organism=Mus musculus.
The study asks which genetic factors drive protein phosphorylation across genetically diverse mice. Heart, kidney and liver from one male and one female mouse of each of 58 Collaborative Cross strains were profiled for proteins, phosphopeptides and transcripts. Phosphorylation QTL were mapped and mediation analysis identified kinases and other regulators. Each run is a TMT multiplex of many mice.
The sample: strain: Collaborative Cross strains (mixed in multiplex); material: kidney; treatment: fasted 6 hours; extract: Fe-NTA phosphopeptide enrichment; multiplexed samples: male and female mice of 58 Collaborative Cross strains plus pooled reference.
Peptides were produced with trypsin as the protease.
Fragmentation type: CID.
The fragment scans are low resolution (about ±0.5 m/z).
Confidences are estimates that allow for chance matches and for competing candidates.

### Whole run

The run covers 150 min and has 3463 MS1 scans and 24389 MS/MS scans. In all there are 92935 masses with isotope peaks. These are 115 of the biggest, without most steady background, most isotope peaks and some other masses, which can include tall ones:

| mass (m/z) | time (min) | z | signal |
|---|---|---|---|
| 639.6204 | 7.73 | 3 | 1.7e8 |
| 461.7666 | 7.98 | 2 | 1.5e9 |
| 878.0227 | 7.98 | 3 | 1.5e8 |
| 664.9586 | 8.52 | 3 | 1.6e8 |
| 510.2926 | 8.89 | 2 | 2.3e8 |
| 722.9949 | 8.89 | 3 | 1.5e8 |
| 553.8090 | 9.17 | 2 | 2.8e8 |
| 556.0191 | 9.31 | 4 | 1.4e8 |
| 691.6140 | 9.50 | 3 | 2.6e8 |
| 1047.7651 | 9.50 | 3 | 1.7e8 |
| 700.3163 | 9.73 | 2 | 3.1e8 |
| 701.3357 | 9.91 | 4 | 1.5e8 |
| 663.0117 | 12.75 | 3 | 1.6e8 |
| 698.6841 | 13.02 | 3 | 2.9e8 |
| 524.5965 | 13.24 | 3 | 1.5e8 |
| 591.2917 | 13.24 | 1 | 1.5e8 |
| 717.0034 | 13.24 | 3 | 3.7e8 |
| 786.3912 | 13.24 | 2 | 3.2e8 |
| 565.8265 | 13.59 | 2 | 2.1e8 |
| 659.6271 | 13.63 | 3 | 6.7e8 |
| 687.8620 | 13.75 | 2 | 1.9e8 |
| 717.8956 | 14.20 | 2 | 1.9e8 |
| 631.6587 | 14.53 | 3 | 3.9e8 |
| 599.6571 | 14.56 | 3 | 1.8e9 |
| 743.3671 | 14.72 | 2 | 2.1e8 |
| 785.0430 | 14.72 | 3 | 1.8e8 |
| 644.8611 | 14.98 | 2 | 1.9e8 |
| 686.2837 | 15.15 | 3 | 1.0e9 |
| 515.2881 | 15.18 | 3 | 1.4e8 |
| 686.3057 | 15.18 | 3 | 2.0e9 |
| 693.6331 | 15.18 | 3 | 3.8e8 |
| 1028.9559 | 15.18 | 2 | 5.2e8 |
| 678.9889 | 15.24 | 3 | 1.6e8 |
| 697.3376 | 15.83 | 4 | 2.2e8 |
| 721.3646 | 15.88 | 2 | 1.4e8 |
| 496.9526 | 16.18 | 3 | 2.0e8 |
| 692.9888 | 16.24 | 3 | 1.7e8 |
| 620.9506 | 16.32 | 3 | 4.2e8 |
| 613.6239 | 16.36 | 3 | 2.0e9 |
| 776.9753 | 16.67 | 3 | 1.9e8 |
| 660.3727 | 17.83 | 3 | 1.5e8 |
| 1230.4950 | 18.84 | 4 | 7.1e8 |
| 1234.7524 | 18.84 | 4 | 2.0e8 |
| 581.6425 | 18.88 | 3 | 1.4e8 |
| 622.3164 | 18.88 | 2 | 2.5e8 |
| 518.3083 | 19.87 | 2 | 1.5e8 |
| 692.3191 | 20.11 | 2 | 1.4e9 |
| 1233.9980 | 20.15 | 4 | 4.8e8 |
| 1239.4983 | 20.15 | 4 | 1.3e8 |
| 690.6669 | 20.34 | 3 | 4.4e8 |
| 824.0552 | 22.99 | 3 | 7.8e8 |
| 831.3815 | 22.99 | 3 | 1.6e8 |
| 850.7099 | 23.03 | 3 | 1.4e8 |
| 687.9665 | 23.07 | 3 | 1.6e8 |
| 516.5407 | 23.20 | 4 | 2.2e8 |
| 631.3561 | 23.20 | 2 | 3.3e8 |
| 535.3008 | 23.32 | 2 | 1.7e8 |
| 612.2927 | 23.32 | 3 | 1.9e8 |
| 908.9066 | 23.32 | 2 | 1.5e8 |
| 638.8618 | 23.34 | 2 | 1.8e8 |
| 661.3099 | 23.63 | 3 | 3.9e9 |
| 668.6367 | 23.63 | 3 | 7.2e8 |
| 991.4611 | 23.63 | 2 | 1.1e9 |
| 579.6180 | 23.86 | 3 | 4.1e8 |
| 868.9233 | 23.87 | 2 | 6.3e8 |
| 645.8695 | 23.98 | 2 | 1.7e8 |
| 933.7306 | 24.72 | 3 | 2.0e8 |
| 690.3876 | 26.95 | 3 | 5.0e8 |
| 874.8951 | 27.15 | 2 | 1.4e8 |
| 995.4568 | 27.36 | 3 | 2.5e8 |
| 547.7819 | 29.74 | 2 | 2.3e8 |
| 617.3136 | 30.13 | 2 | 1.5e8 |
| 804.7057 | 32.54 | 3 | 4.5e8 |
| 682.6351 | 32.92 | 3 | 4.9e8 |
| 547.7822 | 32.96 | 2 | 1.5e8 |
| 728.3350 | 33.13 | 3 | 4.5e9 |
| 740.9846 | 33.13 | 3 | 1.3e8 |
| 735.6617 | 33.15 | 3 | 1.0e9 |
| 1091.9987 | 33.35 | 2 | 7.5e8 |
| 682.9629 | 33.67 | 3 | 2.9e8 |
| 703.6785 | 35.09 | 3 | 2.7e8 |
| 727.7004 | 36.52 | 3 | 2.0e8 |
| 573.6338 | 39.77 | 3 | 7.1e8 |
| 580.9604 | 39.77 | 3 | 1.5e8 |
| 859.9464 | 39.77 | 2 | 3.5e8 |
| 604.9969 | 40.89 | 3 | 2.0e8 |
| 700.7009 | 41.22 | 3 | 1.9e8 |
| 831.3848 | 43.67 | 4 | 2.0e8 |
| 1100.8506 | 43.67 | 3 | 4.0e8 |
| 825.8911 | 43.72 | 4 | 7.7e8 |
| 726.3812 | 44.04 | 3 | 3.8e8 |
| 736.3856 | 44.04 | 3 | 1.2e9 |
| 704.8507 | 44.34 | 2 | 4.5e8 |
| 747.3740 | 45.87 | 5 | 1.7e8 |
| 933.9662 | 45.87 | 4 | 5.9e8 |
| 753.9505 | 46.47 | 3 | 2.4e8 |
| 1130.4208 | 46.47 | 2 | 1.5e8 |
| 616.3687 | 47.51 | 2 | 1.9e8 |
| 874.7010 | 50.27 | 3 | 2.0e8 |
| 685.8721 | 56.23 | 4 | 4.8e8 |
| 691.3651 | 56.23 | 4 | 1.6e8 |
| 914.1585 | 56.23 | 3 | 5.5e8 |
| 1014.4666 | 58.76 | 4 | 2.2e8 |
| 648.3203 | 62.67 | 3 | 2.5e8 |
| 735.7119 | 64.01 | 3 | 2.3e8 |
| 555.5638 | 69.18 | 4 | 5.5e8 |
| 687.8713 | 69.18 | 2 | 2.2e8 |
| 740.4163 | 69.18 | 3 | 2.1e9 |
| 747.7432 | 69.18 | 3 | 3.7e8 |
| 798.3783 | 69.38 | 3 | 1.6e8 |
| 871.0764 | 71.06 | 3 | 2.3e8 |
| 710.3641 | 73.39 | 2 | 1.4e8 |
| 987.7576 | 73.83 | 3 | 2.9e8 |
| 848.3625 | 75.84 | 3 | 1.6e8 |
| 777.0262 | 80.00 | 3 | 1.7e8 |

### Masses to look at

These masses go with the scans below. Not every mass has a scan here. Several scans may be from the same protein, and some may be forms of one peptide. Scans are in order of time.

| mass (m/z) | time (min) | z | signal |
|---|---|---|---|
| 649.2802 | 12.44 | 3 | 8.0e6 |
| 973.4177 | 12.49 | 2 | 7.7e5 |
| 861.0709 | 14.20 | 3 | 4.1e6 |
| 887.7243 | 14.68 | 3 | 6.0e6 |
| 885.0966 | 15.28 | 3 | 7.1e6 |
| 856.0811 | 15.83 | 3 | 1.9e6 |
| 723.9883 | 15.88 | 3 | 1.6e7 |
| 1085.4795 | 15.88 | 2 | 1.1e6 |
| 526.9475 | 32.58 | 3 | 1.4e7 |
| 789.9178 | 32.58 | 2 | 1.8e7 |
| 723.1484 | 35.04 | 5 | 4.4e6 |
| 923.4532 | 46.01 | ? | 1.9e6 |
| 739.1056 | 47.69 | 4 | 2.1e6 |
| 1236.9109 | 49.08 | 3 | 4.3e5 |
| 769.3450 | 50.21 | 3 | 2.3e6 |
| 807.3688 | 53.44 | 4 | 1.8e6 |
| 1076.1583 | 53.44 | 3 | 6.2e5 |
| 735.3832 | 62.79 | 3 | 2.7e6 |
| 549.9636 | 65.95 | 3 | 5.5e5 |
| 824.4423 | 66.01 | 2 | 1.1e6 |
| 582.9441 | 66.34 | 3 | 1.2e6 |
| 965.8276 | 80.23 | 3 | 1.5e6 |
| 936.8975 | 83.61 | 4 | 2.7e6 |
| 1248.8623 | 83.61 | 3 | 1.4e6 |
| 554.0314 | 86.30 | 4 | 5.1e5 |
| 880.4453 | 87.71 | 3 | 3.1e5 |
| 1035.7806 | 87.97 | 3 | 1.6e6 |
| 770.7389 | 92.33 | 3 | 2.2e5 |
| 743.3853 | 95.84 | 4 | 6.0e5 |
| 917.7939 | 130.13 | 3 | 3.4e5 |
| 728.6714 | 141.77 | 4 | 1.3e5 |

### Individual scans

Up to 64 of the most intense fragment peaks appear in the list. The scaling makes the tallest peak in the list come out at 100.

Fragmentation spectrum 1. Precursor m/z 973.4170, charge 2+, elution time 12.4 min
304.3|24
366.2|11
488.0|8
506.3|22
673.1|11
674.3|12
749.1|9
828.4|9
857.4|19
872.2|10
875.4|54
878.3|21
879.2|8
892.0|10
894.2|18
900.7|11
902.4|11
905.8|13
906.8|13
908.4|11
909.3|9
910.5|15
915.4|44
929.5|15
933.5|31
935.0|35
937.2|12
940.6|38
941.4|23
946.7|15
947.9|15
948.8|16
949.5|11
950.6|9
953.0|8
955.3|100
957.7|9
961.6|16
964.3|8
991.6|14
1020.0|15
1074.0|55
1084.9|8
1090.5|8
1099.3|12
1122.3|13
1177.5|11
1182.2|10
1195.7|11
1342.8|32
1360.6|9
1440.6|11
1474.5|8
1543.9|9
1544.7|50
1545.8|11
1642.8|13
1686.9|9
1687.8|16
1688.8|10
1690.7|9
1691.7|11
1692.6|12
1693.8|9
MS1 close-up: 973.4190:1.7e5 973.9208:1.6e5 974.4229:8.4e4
Potential peptides:
1. (+304.21)-S(+79.97)C(+57.02)HSVLEQDSDER, 90%
2. (+304.21)-SC(+57.02)HS(+79.97)VLEQDSDER, 10%
Localization is not certain.
Source protein: Isoform 7 of Dystonin (Dst, Q91ZU6-8) (or a close relative)
Annotation (top candidate): y2 = 304.3, y4 = 506.3, y6 = 749.1, y7 = 878.3, y8 = 991.6, y9 = 1090.5, y10 = 1177.5, y12 = 1474.5, b5 = 955.3, b9 = 1440.6, b11 = 1642.8, b5-98 = 857.4, b9-98 = 1342.8, b11-98 = 1544.7, a4 = 828.4, precursor-18(2+) = 964.3, y7+i = 879.2, b11-98+i = 1545.8

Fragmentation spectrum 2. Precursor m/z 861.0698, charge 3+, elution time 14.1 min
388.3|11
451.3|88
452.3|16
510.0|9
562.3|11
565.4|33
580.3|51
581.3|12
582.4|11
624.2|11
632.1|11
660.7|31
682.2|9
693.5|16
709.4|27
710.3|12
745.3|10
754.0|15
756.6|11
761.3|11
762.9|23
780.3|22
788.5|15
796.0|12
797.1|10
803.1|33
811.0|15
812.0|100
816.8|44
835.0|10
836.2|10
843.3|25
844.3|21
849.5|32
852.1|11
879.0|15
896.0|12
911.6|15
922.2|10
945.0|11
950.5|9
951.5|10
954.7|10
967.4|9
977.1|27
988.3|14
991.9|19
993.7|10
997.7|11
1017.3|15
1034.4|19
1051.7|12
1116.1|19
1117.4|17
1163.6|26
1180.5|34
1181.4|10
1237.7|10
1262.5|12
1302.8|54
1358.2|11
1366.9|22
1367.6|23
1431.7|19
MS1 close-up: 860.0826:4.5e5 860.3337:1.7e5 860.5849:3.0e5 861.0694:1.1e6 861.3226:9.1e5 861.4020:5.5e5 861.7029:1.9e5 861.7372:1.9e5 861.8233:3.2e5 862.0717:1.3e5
Potential peptides:
1. (+304.21)-SVNEENGEVS(+79.97)EDQSQNK(+304.21), 65%
2. (+304.21)-SVNEENGEVSEDQS(+79.97)QNK(+304.21), 35%
Localization is not certain.
Source protein: Serine/threonine-protein kinase PRP4 homolog (Prp4k, Q61136)
Annotation (top candidate): y1 = 451.3, y2 = 565.4, y3 = 693.5, y11(2+) = 803.1, b7 = 1034.4, b8 = 1163.6, b9 = 1262.5, b9(2+) = 632.1, b14(2+) = 945.0, y11-98(2+) = 754.0, y12-98(2+) = 811.0, b12-98(2+) = 788.5, b14-98(2+) = 896.0, y8(2+) or y9-98(2+) = 660.7, y4 or b11(2+) = 780.3, b7-17 or b16-98(2+) = 1017.3, y1+i = 452.3

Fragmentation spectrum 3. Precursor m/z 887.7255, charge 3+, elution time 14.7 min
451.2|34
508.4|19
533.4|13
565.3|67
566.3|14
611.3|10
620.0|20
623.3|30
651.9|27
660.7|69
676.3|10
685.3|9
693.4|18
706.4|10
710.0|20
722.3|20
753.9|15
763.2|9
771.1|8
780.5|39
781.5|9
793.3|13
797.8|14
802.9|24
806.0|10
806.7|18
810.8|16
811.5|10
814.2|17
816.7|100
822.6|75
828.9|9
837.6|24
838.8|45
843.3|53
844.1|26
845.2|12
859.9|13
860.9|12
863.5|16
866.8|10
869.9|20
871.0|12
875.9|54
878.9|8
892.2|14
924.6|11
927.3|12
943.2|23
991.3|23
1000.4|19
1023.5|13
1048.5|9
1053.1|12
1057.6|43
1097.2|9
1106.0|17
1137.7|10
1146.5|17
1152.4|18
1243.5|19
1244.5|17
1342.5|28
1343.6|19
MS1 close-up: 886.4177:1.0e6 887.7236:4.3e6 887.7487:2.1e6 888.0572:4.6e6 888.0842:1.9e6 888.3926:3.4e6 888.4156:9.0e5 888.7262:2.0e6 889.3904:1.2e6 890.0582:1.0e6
Potential peptides:
1. (+304.21)-S(+79.97)VNEENGEVS(+79.97)EDQSQNK(+304.21), 99%
Source protein: Serine/threonine-protein kinase PRP4 homolog (Prp4k, Q61136)
Annotation: y1 = 451.2, y2 = 565.3, y3 = 693.4, y4 = 780.5, y6 = 1023.5, y7 = 1152.4, y9(2+) = 710.0, y11(2+) = 802.9, y12(2+) = 859.9, y13(2+) = 924.6, b3 = 685.3, b4 = 814.2, b8 = 1243.5, b9 = 1342.5, b16(2+) = 1106.0, y3-17 = 676.3, y8-98(2+) = 611.3, y11-98(2+) = 753.9, y13-98(2+) = 875.9, b10-98(2+) = 706.4, b13-98(2+) = 892.2, y8(2+) or y9-98(2+) = 660.7, b11-18(2+) or y12-98(2+) = 810.8, y2+i = 566.3, y4+i = 781.5, b8+i = 1244.5, b9+i = 1343.6

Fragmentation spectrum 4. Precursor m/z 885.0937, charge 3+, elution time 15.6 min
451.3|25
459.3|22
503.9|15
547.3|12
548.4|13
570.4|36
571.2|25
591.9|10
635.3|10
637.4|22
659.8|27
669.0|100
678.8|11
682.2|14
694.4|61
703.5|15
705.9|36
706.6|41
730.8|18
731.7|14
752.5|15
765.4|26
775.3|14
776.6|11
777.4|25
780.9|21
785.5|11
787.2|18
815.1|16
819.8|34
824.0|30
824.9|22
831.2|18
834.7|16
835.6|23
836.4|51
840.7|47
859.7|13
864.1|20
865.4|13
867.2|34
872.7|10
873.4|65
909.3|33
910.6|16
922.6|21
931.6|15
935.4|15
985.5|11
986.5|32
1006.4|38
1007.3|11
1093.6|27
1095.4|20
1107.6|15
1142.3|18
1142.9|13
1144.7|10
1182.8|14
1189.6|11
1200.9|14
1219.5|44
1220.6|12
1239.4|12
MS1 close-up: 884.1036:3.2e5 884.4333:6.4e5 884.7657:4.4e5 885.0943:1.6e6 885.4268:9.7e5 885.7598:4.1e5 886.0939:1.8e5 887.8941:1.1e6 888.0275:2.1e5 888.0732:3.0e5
Potential peptides:
1. (+304.21)-SAATAASAASGS(+79.97)PGSGEGSAGGEK(+304.21), 98%
Source protein: Transcription intermediary factor 1-beta (Trim28, Q62318)
Annotation: y1 = 451.3, y3 = 637.4, y4 = 694.4, y5 = 765.4, y7 = 909.3, y9(2+) = 548.4, y10(2+) = 591.9, y12(2+) = 669.0, y13(2+) = 752.5, y14(2+) = 780.9, b4 = 635.3, b6 = 777.4, b9 = 1006.4, b10 = 1093.6, y13-98(2+) = 703.5, y15-98(2+) = 775.3, b15-98(2+) = 730.8, b17-98(2+) = 824.0, b20-98(2+) = 931.6, a7 = 836.4, b9+i = 1007.3

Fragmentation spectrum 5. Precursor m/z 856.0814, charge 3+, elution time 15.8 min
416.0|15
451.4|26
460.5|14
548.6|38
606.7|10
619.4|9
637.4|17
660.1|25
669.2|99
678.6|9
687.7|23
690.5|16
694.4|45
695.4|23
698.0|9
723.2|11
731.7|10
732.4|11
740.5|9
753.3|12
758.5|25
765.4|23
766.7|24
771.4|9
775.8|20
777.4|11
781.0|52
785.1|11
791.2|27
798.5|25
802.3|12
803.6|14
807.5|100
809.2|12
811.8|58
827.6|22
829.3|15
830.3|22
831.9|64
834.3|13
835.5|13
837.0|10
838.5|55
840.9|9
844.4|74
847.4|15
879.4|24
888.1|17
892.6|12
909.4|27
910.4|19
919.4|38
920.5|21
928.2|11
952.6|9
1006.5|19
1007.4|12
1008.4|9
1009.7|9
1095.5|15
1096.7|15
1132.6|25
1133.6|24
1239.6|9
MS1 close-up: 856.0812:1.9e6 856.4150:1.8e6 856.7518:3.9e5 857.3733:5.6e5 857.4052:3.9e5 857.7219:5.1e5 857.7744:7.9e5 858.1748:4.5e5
Relative to scan 4, the neutral mass is about 87.04 Da lighter. The peaks in common include scan 4's y1, y3, y4, y5, y7, y12(2+) and y14(2+). Shifted by that mass: that scan's b6 to 690.5 (b5 here), b9 to 919.4 (b8 here), b10 to 1006.5 (b9 here).
Potential peptides:
1. (+304.21)-AATAASAASGS(+79.97)PGSGEGSAGGEK(+304.21), 90%
2. (+304.21)-AATAASAASGSPGS(+79.97)GEGSAGGEK(+304.21), 5%
Localization is not certain.
Source protein: Transcription intermediary factor 1-beta (Trim28, Q62318)
Annotation (top candidate): y1 = 451.4, y3 = 637.4, y4 = 694.4, y5 = 765.4, y7 = 909.4, y9 = 1095.5, y11 = 1239.6, y12(2+) = 669.2, y14(2+) = 781.0, b4 = 619.4, b5 = 690.5, b6 = 777.4, b8 = 919.4, b9 = 1006.5, b16(2+) = 829.3, b11-98 = 1132.6, b14-98(2+) = 687.7, b19-98(2+) = 888.1, y9(2+) or b3 = 548.6, y4+i = 695.4, y7+i = 910.4, b8+i = 920.5, b9+i = 1007.4

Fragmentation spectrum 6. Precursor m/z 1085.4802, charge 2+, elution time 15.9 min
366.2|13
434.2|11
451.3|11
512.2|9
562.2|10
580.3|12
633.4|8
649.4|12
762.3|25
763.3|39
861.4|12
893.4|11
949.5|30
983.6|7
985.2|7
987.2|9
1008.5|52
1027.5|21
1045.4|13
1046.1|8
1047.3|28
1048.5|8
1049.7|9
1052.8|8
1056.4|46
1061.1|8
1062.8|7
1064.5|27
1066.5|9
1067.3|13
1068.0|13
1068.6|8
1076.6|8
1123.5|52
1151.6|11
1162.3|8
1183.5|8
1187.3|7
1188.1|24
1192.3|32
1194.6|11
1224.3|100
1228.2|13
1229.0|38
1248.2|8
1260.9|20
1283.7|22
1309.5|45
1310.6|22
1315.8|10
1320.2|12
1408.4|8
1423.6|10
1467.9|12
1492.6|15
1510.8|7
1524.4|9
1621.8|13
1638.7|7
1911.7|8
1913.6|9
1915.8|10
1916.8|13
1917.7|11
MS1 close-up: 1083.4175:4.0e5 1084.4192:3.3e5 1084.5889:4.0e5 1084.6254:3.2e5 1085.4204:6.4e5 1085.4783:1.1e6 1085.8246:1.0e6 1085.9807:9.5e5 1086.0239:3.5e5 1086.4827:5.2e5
Potential peptides:
1. (+304.21)-EQAEMDDADNS(+79.97)EK(+304.21), 99%
Source protein: Serine/threonine-protein kinase PRP4 homolog (Prp4k, Q61136)
Annotation: y1 = 451.3, y2 = 580.3, y4 = 861.4, y6 = 1047.3, y7 = 1162.3, y9 = 1408.4, b1 = 434.2, b2 = 562.2, b3 = 633.4, b4 = 762.3, b5 = 893.4, b6 = 1008.5, b7 = 1123.5, b8 = 1194.6, b9 = 1309.5, b10 = 1423.6, y3-98 = 649.4, y4-98 = 763.3, y6-98 = 949.5, y7-98 = 1064.5, y11-98 = 1510.8, y12-98 = 1638.7, b11-98 = 1492.6, b12-98 = 1621.8, precursor-18(2+) = 1076.6, y6+i = 1048.5

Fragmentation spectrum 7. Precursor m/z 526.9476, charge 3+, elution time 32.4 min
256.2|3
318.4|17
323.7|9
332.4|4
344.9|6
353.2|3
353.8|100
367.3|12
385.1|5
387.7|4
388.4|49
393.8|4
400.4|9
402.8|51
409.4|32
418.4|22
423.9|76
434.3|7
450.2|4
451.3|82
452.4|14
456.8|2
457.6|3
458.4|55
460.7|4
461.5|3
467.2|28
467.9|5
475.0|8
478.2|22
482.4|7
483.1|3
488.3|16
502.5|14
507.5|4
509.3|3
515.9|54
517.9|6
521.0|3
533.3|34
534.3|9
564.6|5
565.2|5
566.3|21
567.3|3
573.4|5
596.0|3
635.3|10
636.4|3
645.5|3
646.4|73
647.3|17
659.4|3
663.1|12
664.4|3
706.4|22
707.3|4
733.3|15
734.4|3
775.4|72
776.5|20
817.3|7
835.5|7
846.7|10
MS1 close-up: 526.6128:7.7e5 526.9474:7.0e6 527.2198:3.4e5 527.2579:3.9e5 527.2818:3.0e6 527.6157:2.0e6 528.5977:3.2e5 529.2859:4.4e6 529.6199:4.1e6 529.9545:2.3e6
Potential peptides:
1. (+304.21)-EVIEAS(+79.97)DK(+304.21), 99%
Source protein: Serine/threonine-protein kinase PRP4 homolog (Prp4k, Q61136)
Annotation: y1 = 451.3, y2 = 566.3, y3 = 733.3, y3(2+) = 367.3, y4(2+) = 402.8, y5(2+) = 467.2, y7(2+) = 573.4, b2 = 533.3, b3 = 646.4, b3(2+) = 323.7, b4 = 775.4, b4(2+) = 388.4, b5(2+) = 423.9, y3-98 = 635.3, y3-98(2+) = 318.4, y4-98 = 706.4, y4-98(2+) = 353.8, y5-98(2+) = 418.4, b6-98(2+) = 458.4, b7-98(2+) = 515.9, y1+i = 452.4, b2+i = 534.3, y2+i = 567.3, y3-98+i = 636.4, b3+i = 647.3, y4-98+i = 707.3, y3+i = 734.4, b4+i = 776.5

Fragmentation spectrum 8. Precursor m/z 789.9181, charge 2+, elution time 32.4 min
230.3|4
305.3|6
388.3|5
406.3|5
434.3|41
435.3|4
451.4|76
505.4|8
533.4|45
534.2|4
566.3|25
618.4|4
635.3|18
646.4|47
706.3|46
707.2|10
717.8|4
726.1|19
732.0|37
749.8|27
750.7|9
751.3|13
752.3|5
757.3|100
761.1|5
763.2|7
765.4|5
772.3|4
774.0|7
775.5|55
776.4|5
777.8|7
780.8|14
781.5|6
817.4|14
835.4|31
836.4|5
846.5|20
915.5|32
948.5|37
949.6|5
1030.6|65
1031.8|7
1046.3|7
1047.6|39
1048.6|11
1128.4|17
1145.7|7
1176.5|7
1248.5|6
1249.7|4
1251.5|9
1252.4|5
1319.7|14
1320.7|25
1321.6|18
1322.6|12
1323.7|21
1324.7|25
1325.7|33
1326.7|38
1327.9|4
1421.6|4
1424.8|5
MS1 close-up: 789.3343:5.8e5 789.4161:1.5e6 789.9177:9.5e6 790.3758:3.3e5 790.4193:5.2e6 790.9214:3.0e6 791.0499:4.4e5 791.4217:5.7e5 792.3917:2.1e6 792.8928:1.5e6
Same neutral mass as scan 7, in a different charge state and at about the same time. Recurring here: scan 7's b2, b3, b4, y1 and y2.
Potential peptides:
1. (+304.21)-EVIEAS(+79.97)DK(+304.21), 99%
Source protein: Serine/threonine-protein kinase PRP4 homolog (Prp4k, Q61136)
Annotation: y1 = 451.4, y2 = 566.3, y7 = 1145.7, b1 = 434.3, b2 = 533.4, b3 = 646.4, b4 = 775.5, b5 = 846.5, b7 = 1128.4, y3-98 = 635.3, y4-98 = 706.3, y5-98 = 835.4, y6-98 = 948.5, y7-98 = 1047.6, b6-98 = 915.5, b7-98 = 1030.6, a1 = 406.3, a2 = 505.4, a3 = 618.4, precursor-18(2+) = 780.8, b1+i = 435.3, b2+i = 534.2, y4-98+i = 707.2, b4+i = 776.4, y5-98+i = 836.4, y6-98+i = 949.6, y7-98+i = 1048.6

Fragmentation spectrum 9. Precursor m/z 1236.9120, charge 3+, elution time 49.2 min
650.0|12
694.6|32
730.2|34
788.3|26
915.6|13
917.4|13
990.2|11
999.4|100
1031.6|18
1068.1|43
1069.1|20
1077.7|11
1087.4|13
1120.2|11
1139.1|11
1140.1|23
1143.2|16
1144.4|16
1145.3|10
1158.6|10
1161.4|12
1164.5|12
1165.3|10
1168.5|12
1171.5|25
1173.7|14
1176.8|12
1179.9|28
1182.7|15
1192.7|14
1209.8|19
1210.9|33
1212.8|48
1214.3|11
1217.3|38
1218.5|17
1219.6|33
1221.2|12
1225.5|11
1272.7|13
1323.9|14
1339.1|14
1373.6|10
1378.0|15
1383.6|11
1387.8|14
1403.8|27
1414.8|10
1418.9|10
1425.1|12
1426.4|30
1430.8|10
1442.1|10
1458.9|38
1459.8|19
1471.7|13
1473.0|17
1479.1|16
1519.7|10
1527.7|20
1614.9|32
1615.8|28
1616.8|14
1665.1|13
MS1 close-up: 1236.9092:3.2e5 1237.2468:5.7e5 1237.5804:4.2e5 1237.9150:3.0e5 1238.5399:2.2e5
Potential peptides:
1. (+304.21)-RPAASSAAAASAAASS(+79.97)PAGGGGEAQELLEHC(+57.02)GVC(+57.02)R, 80%
2. (+304.21)-RPAASSAAAASAAAS(+79.97)SPAGGGGEAQELLEHC(+57.02)GVC(+57.02)R, 5%
Localization is not certain.
Source protein: Transcription intermediary factor 1-beta (Trim28, Q62318)
Annotation (top candidate): y6 = 788.3, y7 = 917.4, y10 = 1272.7, y12 = 1471.7, y19(2+) = 999.4, y22(2+) = 1161.4, b10 = 1158.6, b13 = 1387.8, b13(2+) = 694.6, b14 = 1458.9, b14(2+) = 730.2, y11-17 = 1383.6, b16-98 = 1614.9, a14 = 1430.8, b14+i = 1459.8, b16-98+i = 1615.8

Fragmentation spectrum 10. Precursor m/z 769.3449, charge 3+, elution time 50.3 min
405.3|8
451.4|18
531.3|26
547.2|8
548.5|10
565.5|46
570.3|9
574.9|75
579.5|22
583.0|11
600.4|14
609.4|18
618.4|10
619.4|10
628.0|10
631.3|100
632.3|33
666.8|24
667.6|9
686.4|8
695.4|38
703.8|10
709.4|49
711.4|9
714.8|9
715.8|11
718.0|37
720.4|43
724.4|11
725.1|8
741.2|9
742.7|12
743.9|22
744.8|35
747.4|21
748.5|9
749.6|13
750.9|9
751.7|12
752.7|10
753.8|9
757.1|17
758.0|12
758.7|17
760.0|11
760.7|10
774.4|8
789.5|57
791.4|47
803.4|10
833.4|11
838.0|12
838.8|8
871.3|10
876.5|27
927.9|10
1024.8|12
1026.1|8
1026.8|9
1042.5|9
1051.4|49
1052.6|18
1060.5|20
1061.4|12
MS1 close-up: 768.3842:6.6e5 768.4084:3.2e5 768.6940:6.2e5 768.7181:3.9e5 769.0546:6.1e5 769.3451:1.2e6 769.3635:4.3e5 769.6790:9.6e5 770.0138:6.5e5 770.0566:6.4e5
Potential peptides:
1. (+304.21)-IISEEDS(+79.97)PPYC(+57.02)PETER, 99%
Source protein: Isoform 7 of Dystonin (Dst, Q91ZU6-8) (or a close relative)
Annotation: y3 = 405.3, y5 = 631.3, y6 = 791.4, y8 = 1051.4, y9(2+) = 574.9, y11(2+) = 715.8, b2 = 531.3, b3 = 618.4, b4 = 747.4, b5 = 876.5, y10-98(2+) = 609.4, b3-18 = 600.4, b7-98 = 1060.5, b8-98(2+) = 579.5, b10-98(2+) = 709.4, b11-98(2+) = 789.5, b12-98(2+) = 838.0, y5+i = 632.3, b4+i = 748.5, b7-98+i = 1061.4

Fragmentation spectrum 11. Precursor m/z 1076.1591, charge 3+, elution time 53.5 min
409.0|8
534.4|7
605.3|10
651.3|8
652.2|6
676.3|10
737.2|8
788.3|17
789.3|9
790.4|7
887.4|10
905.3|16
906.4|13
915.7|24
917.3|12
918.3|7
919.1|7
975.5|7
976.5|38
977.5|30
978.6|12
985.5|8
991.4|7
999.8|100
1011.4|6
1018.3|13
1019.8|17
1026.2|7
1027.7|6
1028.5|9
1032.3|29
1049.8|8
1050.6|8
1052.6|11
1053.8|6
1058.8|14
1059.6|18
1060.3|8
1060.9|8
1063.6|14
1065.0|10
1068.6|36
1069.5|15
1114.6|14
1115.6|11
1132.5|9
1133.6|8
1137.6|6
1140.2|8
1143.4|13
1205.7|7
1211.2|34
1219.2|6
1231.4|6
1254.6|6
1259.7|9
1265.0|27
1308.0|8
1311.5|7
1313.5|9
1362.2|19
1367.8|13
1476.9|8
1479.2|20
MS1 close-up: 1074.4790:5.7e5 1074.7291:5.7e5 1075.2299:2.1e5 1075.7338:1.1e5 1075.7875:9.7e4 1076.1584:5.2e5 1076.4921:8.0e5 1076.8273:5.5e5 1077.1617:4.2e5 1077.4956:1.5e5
Potential peptides:
1. (+304.21)-SAAAASAAASS(+79.97)PAGGGGEAQELLEHC(+57.02)GVC(+57.02)R, 85%
Source protein: Transcription intermediary factor 1-beta (Trim28, Q62318)
Annotation: y5 = 651.3, y6 = 788.3, y7 = 917.3, y9 = 1143.4, y26(2+) = 1311.5, b3 = 534.4, b4 = 605.3, b5 = 676.3, b9 = 976.5, b10 = 1063.6, y10-18 = 1254.6, b8-18 = 887.4, b11-98 = 1132.5, b22-98(2+) = 1049.8, b24-18(2+) = 1211.2, y6+i = 789.3, y7+i = 918.3, b9+i = 977.5, b11-98+i = 1133.6

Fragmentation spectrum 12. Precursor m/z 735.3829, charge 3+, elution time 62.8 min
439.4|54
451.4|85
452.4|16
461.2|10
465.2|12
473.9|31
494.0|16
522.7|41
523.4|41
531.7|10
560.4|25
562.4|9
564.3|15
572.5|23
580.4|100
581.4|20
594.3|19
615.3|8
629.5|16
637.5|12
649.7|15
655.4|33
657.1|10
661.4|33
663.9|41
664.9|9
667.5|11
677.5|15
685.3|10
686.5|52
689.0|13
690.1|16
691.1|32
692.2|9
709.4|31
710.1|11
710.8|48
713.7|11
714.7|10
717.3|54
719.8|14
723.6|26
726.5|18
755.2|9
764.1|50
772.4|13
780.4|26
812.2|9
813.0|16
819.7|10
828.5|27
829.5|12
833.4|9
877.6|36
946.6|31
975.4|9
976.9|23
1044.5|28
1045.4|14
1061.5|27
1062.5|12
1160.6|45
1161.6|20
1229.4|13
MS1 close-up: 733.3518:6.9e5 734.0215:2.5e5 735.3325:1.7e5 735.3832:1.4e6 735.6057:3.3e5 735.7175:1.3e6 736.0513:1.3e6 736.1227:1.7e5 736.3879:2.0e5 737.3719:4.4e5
Potential peptides:
1. (+304.21)-GVVTNGLDVS(+79.97)PAEEK(+304.21) with an M+1 precursor, 90%
Annotation: y1 = 451.4, y3 = 709.4, y4 = 780.4, y5 = 877.6, y5(2+) = 439.4, y6 = 1044.5, y7(2+) = 572.5, y9(2+) = 686.5, b2 = 461.2, b3 = 560.4, b4 = 661.4, b10(2+) = 663.9, y6-98 = 946.6, y9-98(2+) = 637.5, y2 or b9(2+) = 580.4, y1+i = 452.4, y6+i = 1045.4

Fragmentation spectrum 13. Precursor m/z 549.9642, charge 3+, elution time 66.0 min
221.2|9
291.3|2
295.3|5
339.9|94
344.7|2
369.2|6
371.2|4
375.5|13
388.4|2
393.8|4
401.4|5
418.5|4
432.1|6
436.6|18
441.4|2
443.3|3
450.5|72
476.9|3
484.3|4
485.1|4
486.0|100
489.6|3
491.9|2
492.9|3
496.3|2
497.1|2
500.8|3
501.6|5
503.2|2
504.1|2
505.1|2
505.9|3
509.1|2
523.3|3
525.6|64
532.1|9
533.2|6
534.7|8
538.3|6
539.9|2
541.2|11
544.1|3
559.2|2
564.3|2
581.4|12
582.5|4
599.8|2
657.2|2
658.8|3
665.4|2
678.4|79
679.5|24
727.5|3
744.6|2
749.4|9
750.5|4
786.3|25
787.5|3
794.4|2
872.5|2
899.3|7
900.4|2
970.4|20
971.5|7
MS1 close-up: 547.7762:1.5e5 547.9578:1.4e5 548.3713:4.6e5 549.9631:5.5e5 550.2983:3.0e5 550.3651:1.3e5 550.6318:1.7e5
Potential peptides:
1. (+304.21)-NS(+79.97)AEIAPPLPVR, 99%
Source protein: Dedicator of cytokinesis protein 5 (Dock5, B2RY04)
Annotation: y3 = 371.2, y4 = 484.3, y5 = 581.4, y6 = 678.4, y6(2+) = 339.9, y7 = 749.4, y7(2+) = 375.5, y9(2+) = 496.3, y10(2+) = 532.1, b3 = 657.2, b4 = 786.3, b5 = 899.3, b6 = 970.4, b6(2+) = 486.0, b7(2+) = 534.7, b6-98 = 872.5, b6-98(2+) = 436.6, b7-18(2+) = 525.6, y5+i = 582.5, y6+i = 679.5, y7+i = 750.5, b4+i = 787.5, b5+i = 900.4, b6+i = 971.5

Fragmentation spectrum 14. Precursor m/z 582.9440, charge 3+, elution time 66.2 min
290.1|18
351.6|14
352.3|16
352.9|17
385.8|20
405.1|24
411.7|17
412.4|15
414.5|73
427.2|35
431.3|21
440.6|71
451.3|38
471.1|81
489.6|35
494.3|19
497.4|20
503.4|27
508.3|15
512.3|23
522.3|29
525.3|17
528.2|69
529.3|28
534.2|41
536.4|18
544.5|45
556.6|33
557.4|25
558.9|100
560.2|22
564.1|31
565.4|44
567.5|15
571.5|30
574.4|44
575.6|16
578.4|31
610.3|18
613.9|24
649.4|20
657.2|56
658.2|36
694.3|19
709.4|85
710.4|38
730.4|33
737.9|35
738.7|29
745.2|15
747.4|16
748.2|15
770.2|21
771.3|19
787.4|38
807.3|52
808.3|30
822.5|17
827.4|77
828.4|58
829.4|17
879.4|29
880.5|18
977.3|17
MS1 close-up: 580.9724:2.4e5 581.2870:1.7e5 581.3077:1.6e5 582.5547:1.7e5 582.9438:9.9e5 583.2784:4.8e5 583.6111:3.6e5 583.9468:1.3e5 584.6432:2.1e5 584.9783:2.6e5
Potential peptides:
1. (+304.21)-GS(+79.97)FMLGLETHDR, 99%
Source protein: COP9 signalosome complex subunit 5 (Cops5, O35864)
Annotation: y2 = 290.1, y3 = 427.2, y4 = 528.2, y5 = 657.2, y6(2+) = 385.8, y7 = 827.4, y7(2+) = 414.5, y8(2+) = 471.1, y9(2+) = 536.4, b4 = 807.3, b6 = 977.3, b6(2+) = 489.6, b2-98 = 431.3, b5-98 = 822.5, b6-98 = 879.4, b11-98(2+) = 737.9, y4+i = 529.3, b4+i = 808.3, b6-98+i = 880.5

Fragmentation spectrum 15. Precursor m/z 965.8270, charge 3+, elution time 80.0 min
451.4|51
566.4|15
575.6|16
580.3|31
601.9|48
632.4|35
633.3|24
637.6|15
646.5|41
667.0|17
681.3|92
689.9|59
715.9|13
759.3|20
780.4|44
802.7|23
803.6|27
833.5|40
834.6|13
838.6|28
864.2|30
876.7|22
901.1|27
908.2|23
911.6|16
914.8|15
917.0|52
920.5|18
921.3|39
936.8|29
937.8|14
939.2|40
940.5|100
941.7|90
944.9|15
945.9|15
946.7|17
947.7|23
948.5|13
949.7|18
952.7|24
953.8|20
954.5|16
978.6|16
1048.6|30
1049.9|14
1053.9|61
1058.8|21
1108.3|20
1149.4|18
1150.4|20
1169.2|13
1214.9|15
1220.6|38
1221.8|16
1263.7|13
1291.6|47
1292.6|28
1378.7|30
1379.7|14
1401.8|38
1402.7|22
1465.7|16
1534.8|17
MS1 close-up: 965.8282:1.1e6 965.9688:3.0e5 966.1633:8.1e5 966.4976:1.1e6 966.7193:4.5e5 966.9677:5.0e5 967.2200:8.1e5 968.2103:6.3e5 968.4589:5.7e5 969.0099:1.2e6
Potential peptides:
1. (+304.21)-DNVSLSQTAASSS(+79.97)PILC(+57.02)VTEK(+304.21), 98%
Source protein: Isoform 7 of Dystonin (Dst, Q91ZU6-8) (or a close relative)
Annotation: y1 = 451.4, y2 = 580.3, y3 = 681.3, y4 = 780.4, y5 = 940.5, y8 = 1263.7, y8(2+) = 632.4, y9(2+) = 715.9, y10(2+) = 759.3, y11(2+) = 802.7, y12(2+) = 838.6, b5 = 833.5, b6 = 920.5, b7 = 1048.6, b9 = 1220.6, b10 = 1291.6, b10(2+) = 646.5, b11 = 1378.7, b11(2+) = 689.9, b12 = 1465.7, b16(2+) = 978.6, b18(2+) = 1108.3, y9-98(2+) = 667.0, b10-18(2+) = 637.6, b13-98 = 1534.8, b5+i = 834.6, b9+i = 1221.8, b10+i = 1292.6, b11+i = 1379.7

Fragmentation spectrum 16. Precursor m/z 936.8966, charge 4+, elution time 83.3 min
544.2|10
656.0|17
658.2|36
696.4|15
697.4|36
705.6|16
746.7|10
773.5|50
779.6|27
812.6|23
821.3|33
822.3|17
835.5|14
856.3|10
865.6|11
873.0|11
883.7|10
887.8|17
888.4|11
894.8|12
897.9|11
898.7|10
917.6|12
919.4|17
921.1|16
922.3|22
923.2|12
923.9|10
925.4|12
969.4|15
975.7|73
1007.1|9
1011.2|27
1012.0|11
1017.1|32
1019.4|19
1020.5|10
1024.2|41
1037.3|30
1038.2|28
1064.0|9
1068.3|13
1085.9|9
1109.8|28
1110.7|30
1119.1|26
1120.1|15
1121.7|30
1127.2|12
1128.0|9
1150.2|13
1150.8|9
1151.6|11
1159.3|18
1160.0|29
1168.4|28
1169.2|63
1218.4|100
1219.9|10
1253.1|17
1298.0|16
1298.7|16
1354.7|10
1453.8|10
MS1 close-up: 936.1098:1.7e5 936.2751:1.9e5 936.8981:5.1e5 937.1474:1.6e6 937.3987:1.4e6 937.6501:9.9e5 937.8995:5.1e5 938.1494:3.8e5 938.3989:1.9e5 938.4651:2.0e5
Potential peptides:
1. (+304.21)-S(+79.97)PQPPVEEEDEHFDDTVVC(+57.02)LDTYNC(+57.02)DLH, 99%
Source protein: Heterogeneous nuclear ribonucleoprotein U (Hnrnpu, Q8VEK3)
Annotation: y4 = 544.2, y5 = 658.2, y6 = 821.3, y7 = 922.3, y8 = 1037.3, y18(2+) = 1127.2, y25(3+) = 1017.1, b3 = 697.4, b15(2+) = 1068.3, b16(2+) = 1119.1, b17(2+) = 1168.4, b18(2+) = 1218.4, b19(2+) = 1298.0, b20(2+) = 1354.7, b4-98 = 696.4, b18-98(2+) = 1169.2, b15-98(2+) or y8-18 = 1019.4, y6+i = 822.3, y7+i = 923.2

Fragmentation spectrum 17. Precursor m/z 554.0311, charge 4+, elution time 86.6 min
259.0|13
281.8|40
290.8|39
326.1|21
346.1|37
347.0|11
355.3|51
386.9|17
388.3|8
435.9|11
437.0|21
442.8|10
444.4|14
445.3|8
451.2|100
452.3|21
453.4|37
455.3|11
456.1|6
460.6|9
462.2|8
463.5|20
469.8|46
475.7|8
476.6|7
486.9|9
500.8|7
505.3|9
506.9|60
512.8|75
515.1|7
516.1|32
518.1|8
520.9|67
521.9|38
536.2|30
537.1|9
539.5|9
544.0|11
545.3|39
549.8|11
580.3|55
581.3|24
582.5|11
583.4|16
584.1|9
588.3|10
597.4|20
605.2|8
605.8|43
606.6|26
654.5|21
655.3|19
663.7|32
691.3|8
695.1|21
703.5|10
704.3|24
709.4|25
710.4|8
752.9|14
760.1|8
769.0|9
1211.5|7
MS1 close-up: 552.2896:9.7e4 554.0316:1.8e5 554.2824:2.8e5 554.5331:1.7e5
Potential peptides:
1. (+304.21)-VDS(+79.97)TTC(+57.02)LFPVEEK(+304.21), 40%
2. (+304.21)-VDST(+79.97)TC(+57.02)LFPVEEK(+304.21), 35%
3. (+304.21)-VDSTT(+79.97)C(+57.02)LFPVEEK(+304.21), 25%
Localization is not certain.
Source protein: Glutamine--fructose-6-phosphate aminotransferase [isomerizing] 1 (Gfpt1, P47856)
Annotation (top candidate): y1 = 451.2, y2 = 580.3, y2(2+) = 290.8, y3 = 709.4, y3(2+) = 355.3, y5(2+) = 453.4, y7(2+) = 583.4, y8(2+) = 663.7, b9(2+) = 703.5, b10(2+) = 752.9, y3-18 = 691.3, b3-98 = 588.3, b6-98(2+) = 475.7, b8-98(2+) = 605.8, b9-98(2+) or y8-18(2+) = 654.5, precursor-18(4+) = 549.8, y1+i = 452.3, y3+i = 710.4

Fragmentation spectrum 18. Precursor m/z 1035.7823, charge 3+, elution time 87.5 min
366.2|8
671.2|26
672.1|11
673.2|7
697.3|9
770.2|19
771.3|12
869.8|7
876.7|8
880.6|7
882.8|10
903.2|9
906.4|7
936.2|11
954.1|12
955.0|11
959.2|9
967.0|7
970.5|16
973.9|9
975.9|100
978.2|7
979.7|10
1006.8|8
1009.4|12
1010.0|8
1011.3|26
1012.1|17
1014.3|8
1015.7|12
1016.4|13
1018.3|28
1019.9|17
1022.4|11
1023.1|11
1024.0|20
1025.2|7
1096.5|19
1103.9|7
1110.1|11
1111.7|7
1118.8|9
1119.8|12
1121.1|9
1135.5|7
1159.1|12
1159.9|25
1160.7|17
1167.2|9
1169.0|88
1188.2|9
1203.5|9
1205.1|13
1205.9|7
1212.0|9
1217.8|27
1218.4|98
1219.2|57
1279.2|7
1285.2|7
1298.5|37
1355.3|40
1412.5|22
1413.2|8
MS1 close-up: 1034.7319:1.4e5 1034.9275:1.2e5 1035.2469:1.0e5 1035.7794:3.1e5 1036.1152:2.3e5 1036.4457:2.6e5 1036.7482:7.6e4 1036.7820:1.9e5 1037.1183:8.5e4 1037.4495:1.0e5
Potential peptides:
1. (+304.21)-S(+79.97)PQPPVEEEDEHFDDTVVC(+57.02)LDTY, 90%
2. (+304.21)-SPQPPVEEEDEHFDDT(+79.97)VVC(+57.02)LDTY, 5%
Localization is not certain.
Source protein: Heterogeneous nuclear ribonucleoprotein U (Hnrnpu, Q8VEK3)
Annotation (top candidate): y5 = 671.2, y6 = 770.2, y8 = 970.5, y20(2+) = 1205.1, b3 = 697.3, b14(2+) = 1011.3, b18(2+) = 1218.4, b19(2+) = 1298.5, b21(2+) = 1412.5, b16-18(2+) = 1110.1, b17-98(2+) or b7 = 1119.8, y5+i = 672.1, y6+i = 771.3

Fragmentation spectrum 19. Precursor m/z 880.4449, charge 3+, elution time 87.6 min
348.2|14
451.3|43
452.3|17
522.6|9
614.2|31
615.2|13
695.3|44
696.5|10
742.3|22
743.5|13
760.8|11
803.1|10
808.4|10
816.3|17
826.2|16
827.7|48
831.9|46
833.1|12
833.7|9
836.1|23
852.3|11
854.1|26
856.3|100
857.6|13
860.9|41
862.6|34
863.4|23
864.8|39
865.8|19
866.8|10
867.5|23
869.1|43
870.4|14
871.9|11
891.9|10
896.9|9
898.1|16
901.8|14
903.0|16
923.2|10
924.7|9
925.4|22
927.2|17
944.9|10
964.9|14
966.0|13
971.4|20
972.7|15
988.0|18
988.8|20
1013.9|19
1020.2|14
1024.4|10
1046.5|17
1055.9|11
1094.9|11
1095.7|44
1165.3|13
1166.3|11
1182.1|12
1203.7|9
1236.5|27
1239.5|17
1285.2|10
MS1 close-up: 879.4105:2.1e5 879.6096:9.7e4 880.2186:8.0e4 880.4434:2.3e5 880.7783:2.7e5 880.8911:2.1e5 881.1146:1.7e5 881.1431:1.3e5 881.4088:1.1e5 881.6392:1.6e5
Potential peptides:
1. (+304.21)-S(+79.97)EPEPQILDFQTQQYK(+304.21), 75%
2. (+304.21)-SEPEPQILDFQT(+79.97)QQYK(+304.21), 25%
Localization is not certain.
Source protein: Peroxisomal acyl-coenzyme A oxidase 1 (Acox1, Q9R0H0)
Annotation (top candidate): y1 = 451.3, y2 = 614.2, y3 = 742.3, y4 = 870.4, y5 = 971.4, y14(2+) = 1020.2, b14(2+) = 1013.9, b15(2+) = 1094.9, a6 = 1024.4, y1+i = 452.3, y2+i = 615.2, y3+i = 743.5

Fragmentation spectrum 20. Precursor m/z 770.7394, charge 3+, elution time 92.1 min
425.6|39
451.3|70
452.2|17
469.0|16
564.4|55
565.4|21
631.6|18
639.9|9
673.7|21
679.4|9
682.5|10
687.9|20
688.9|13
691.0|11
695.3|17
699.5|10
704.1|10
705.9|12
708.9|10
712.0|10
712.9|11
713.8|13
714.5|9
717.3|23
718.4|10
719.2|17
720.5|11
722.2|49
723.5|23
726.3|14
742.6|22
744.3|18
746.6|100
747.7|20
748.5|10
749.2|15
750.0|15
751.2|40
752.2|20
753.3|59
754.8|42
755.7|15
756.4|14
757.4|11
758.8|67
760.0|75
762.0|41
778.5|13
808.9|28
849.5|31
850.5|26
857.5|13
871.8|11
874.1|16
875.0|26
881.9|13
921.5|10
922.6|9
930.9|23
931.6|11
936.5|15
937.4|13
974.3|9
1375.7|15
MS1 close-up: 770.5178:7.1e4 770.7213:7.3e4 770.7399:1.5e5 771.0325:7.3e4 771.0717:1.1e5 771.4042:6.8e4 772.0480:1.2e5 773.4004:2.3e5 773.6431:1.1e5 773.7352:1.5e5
Potential peptides:
1. (+304.21)-VT(+79.97)NGAFTGEISPGMIK(+304.21), 60%
2. (+304.21)-VTNGAFT(+79.97)GEISPGMIK(+304.21), 35%
Localization is not certain.
Source protein: Triosephosphate isomerase (Tpi1, P17751)
Annotation (top candidate): y1 = 451.3, y2 = 564.4, y3 = 695.3, y5 = 849.5, y5(2+) = 425.6, y6 = 936.5, y6(2+) = 469.0, y11(2+) = 742.6, b4 = 756.4, b6 = 974.3, b9(2+) = 631.6, b10(2+) = 687.9, b14(2+) = 874.1, b11-98(2+) = 682.5, b11-18(2+) = 722.2, b15-18(2+) = 921.5, y1+i = 452.2, y2+i = 565.4

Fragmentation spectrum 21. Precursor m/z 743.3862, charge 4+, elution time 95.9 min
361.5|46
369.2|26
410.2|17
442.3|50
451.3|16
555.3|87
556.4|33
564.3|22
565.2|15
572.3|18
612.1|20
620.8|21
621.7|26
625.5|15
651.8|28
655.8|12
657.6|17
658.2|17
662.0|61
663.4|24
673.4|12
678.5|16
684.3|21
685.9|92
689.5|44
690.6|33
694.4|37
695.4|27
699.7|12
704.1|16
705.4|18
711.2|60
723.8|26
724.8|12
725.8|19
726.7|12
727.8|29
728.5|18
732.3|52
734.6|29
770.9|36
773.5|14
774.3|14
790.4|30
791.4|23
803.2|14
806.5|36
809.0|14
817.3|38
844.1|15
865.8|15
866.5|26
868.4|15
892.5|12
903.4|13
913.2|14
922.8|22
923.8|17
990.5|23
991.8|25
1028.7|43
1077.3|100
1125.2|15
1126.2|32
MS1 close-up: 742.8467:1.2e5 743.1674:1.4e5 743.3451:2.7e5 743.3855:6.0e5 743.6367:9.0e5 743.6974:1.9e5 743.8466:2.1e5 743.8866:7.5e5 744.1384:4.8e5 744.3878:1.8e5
Potential peptides:
1. (+304.21)-HLPS(+79.97)PPLTQEMDLHSIAGPPVPPR, 98%
Source protein: Son of sevenless homolog 1 (Sos1, Q62245)
Annotation: y3 = 369.2, y8 = 790.4, y9 = 903.4, y10 = 990.5, y12(2+) = 620.8, y19(3+) = 685.9, b1 = 442.3, b2 = 555.3, b12(2+) = 865.8, b4-98(2+) = 361.5, b12-98(2+) = 817.3, b4(2+) or b5-98(2+) = 410.2, y11(2+) or b7(2+) = 564.3, y13(2+) or b9(2+) = 678.5, b13(2+) or y17(2+) = 922.8, b2+i = 556.4

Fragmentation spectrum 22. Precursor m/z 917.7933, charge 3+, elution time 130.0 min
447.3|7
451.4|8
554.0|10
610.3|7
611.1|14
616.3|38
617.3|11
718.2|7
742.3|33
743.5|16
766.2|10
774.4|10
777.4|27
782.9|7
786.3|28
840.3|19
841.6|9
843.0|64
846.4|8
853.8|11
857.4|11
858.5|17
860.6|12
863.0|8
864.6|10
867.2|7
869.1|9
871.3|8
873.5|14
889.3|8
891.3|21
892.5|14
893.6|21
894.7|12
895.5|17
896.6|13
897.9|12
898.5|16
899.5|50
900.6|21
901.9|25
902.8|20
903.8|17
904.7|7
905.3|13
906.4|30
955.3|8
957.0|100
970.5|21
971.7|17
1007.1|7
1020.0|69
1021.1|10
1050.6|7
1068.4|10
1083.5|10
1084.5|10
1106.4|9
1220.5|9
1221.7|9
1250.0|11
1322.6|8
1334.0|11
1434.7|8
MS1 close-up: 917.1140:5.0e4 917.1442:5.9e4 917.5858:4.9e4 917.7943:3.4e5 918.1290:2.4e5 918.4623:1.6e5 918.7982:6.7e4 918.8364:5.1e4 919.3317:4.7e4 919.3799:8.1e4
Potential peptides:
1. (+304.21)-AAATFNPELITHILDGS(+79.97)PENTR, 98%
Source protein: Peroxisomal acyl-coenzyme A oxidase 1 (Acox1, Q9R0H0)
Annotation: y5 = 616.3, y7 = 840.3, y8 = 955.3, b2 = 447.3, b8 = 1106.4, b9(2+) = 610.3, b12(2+) = 786.3, b13(2+) = 843.0, b14(2+) = 899.5, b15(2+) = 957.0, y7-98 = 742.3, y8-98 = 857.4, y9-98 = 970.5, y9-18 = 1050.6, y10-98 = 1083.5, y11-98 = 1220.5, y13-98 = 1434.7, y13-98(2+) = 718.2, y14-98(2+) = 774.4, b17-98(2+) = 1020.0, y5+i = 617.3, y7-98+i = 743.5, y11-98+i = 1221.7

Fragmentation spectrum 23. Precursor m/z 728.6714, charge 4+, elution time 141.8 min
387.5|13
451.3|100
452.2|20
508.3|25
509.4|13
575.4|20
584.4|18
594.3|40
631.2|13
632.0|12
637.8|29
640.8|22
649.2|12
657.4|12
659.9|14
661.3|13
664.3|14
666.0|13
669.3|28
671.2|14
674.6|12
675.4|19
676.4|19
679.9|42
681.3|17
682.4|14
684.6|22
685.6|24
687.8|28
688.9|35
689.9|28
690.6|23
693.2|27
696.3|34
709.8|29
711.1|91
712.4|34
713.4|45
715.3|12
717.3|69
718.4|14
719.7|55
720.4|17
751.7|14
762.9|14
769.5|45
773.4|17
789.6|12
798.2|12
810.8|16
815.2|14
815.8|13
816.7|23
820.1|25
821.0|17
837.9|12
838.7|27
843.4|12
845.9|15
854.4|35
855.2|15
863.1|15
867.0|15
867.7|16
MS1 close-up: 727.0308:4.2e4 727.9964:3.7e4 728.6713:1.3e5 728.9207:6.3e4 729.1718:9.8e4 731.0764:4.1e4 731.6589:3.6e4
Potential peptides:
1. (+304.21)-LIASS(+79.97)PTLISGITSPPLLDSIK(+304.21), 75%
2. (+304.21)-LIAS(+79.97)SPTLISGITSPPLLDSIK(+304.21), 5%
3. (+304.21)-LIASSPT(+79.97)LISGITSPPLLDSIK(+304.21), 5%
Localization is not certain.
Source protein: Zinc finger protein 362 (Zfp362, B1ASA5)
Annotation (top candidate): y1 = 451.3, y13(2+) = 816.7, b12(2+) = 769.5, b13(2+) = 820.1, b14-18(2+) = 854.4, y1+i = 452.2

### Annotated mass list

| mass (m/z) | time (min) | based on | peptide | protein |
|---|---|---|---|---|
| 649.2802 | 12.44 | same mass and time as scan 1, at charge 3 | (+304.21)-S(+79.97)C(+57.02)HSVLEQDSDER (site uncertain) | Dst (or a close relative) |
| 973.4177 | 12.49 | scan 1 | (+304.21)-S(+79.97)C(+57.02)HSVLEQDSDER (site uncertain) | Dst (or a close relative) |
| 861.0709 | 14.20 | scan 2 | (+304.21)-SVNEENGEVS(+79.97)EDQSQNK(+304.21) (site uncertain) | Prp4k |
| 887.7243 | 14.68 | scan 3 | (+304.21)-S(+79.97)VNEENGEVS(+79.97)EDQSQNK(+304.21) | Prp4k |
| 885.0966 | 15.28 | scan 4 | (+304.21)-SAATAASAASGS(+79.97)PGSGEGSAGGEK(+304.21) | Trim28 |
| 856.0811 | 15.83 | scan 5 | (+304.21)-AATAASAASGS(+79.97)PGSGEGSAGGEK(+304.21) (site uncertain) | Trim28 |
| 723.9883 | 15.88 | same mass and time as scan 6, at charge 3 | (+304.21)-EQAEMDDADNS(+79.97)EK(+304.21) | Prp4k |
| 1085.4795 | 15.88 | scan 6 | (+304.21)-EQAEMDDADNS(+79.97)EK(+304.21) | Prp4k |
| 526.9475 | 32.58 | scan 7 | (+304.21)-EVIEAS(+79.97)DK(+304.21) | Prp4k |
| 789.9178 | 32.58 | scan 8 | (+304.21)-EVIEAS(+79.97)DK(+304.21) | Prp4k |
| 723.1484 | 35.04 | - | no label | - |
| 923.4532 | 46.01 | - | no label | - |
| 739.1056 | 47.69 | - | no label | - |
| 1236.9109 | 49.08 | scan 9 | (+304.21)-RPAASSAAAASAAASS(+79.97)PAGGGGEAQELLEHC(+57.02)GVC(+57.02)R (site uncertain) | Trim28 |
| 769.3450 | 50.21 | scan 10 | (+304.21)-IISEEDS(+79.97)PPYC(+57.02)PETER | Dst (or a close relative) |
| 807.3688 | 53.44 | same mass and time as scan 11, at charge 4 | (+304.21)-SAAAASAAASS(+79.97)PAGGGGEAQELLEHC(+57.02)GVC(+57.02)R | Trim28 |
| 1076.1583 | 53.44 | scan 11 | (+304.21)-SAAAASAAASS(+79.97)PAGGGGEAQELLEHC(+57.02)GVC(+57.02)R | Trim28 |
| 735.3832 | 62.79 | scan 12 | (+304.21)-GVVTNGLDVS(+79.97)PAEEK(+304.21) with an M+1 precursor | - |
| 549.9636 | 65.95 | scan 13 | (+304.21)-NS(+79.97)AEIAPPLPVR | Dock5 |
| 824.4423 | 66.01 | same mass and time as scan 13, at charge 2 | (+304.21)-NS(+79.97)AEIAPPLPVR | Dock5 |
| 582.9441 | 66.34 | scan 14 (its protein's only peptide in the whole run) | (+304.21)-GS(+79.97)FMLGLETHDR | Cops5 (rests on one peptide) |
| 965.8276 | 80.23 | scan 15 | (+304.21)-DNVSLSQTAASSS(+79.97)PILC(+57.02)VTEK(+304.21) | Dst (or a close relative) |
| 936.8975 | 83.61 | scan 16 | (+304.21)-S(+79.97)PQPPVEEEDEHFDDTVVC(+57.02)LDTYNC(+57.02)DLH | Hnrnpu |
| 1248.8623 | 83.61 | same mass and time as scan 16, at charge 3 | (+304.21)-S(+79.97)PQPPVEEEDEHFDDTVVC(+57.02)LDTYNC(+57.02)DLH | Hnrnpu |
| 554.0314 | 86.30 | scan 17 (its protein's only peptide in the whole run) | (+304.21)-VDS(+79.97)TTC(+57.02)LFPVEEK(+304.21) (site uncertain) | Gfpt1 (rests on one peptide) |
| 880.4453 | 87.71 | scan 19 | (+304.21)-S(+79.97)EPEPQILDFQTQQYK(+304.21) (site uncertain) | Acox1 |
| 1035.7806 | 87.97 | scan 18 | (+304.21)-S(+79.97)PQPPVEEEDEHFDDTVVC(+57.02)LDTY (site uncertain) | Hnrnpu |
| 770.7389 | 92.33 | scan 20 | (+304.21)-VT(+79.97)NGAFTGEISPGMIK(+304.21) (site uncertain) | Tpi1 |
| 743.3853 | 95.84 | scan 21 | (+304.21)-HLPS(+79.97)PPLTQEMDLHSIAGPPVPPR | Sos1 |
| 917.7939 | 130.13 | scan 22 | (+304.21)-AAATFNPELITHILDGS(+79.97)PENTR | Acox1 |
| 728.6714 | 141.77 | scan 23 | (+304.21)-LIASS(+79.97)PTLISGITSPPLLDSIK(+304.21) (site uncertain) | Zfp362 |

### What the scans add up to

- Scans 1, 10 and 15: 3 peptides of Isoform 7 of Dystonin (Dst, Q91ZU6-8). These scans cover residues 140-155, 171-191 and 205-217 of its 388 residues. Each could also come from a close relative.
- Scans 2, 3, 6, 7 and 8: 3 peptides of Serine/threonine-protein kinase PRP4 homolog (Prp4k, Q61136). These scans cover residues 11-40 and 83-90 of its 1007 residues.
- Scans 4, 5, 9 and 11: 4 peptides of Transcription intermediary factor 1-beta (Trim28, Q62318). These scans cover residues 12-70 of its 834 residues.
- Scans 16 and 18: 2 peptides of Heterogeneous nuclear ribonucleoprotein U (Hnrnpu, Q8VEK3). These scans cover residues 247-274 of its 800 residues.
- Scans 19 and 22: 2 peptides of Peroxisomal acyl-coenzyme A oxidase 1 (Acox1, Q9R0H0). These scans cover residues 10-31 and 315-330 of its 661 residues.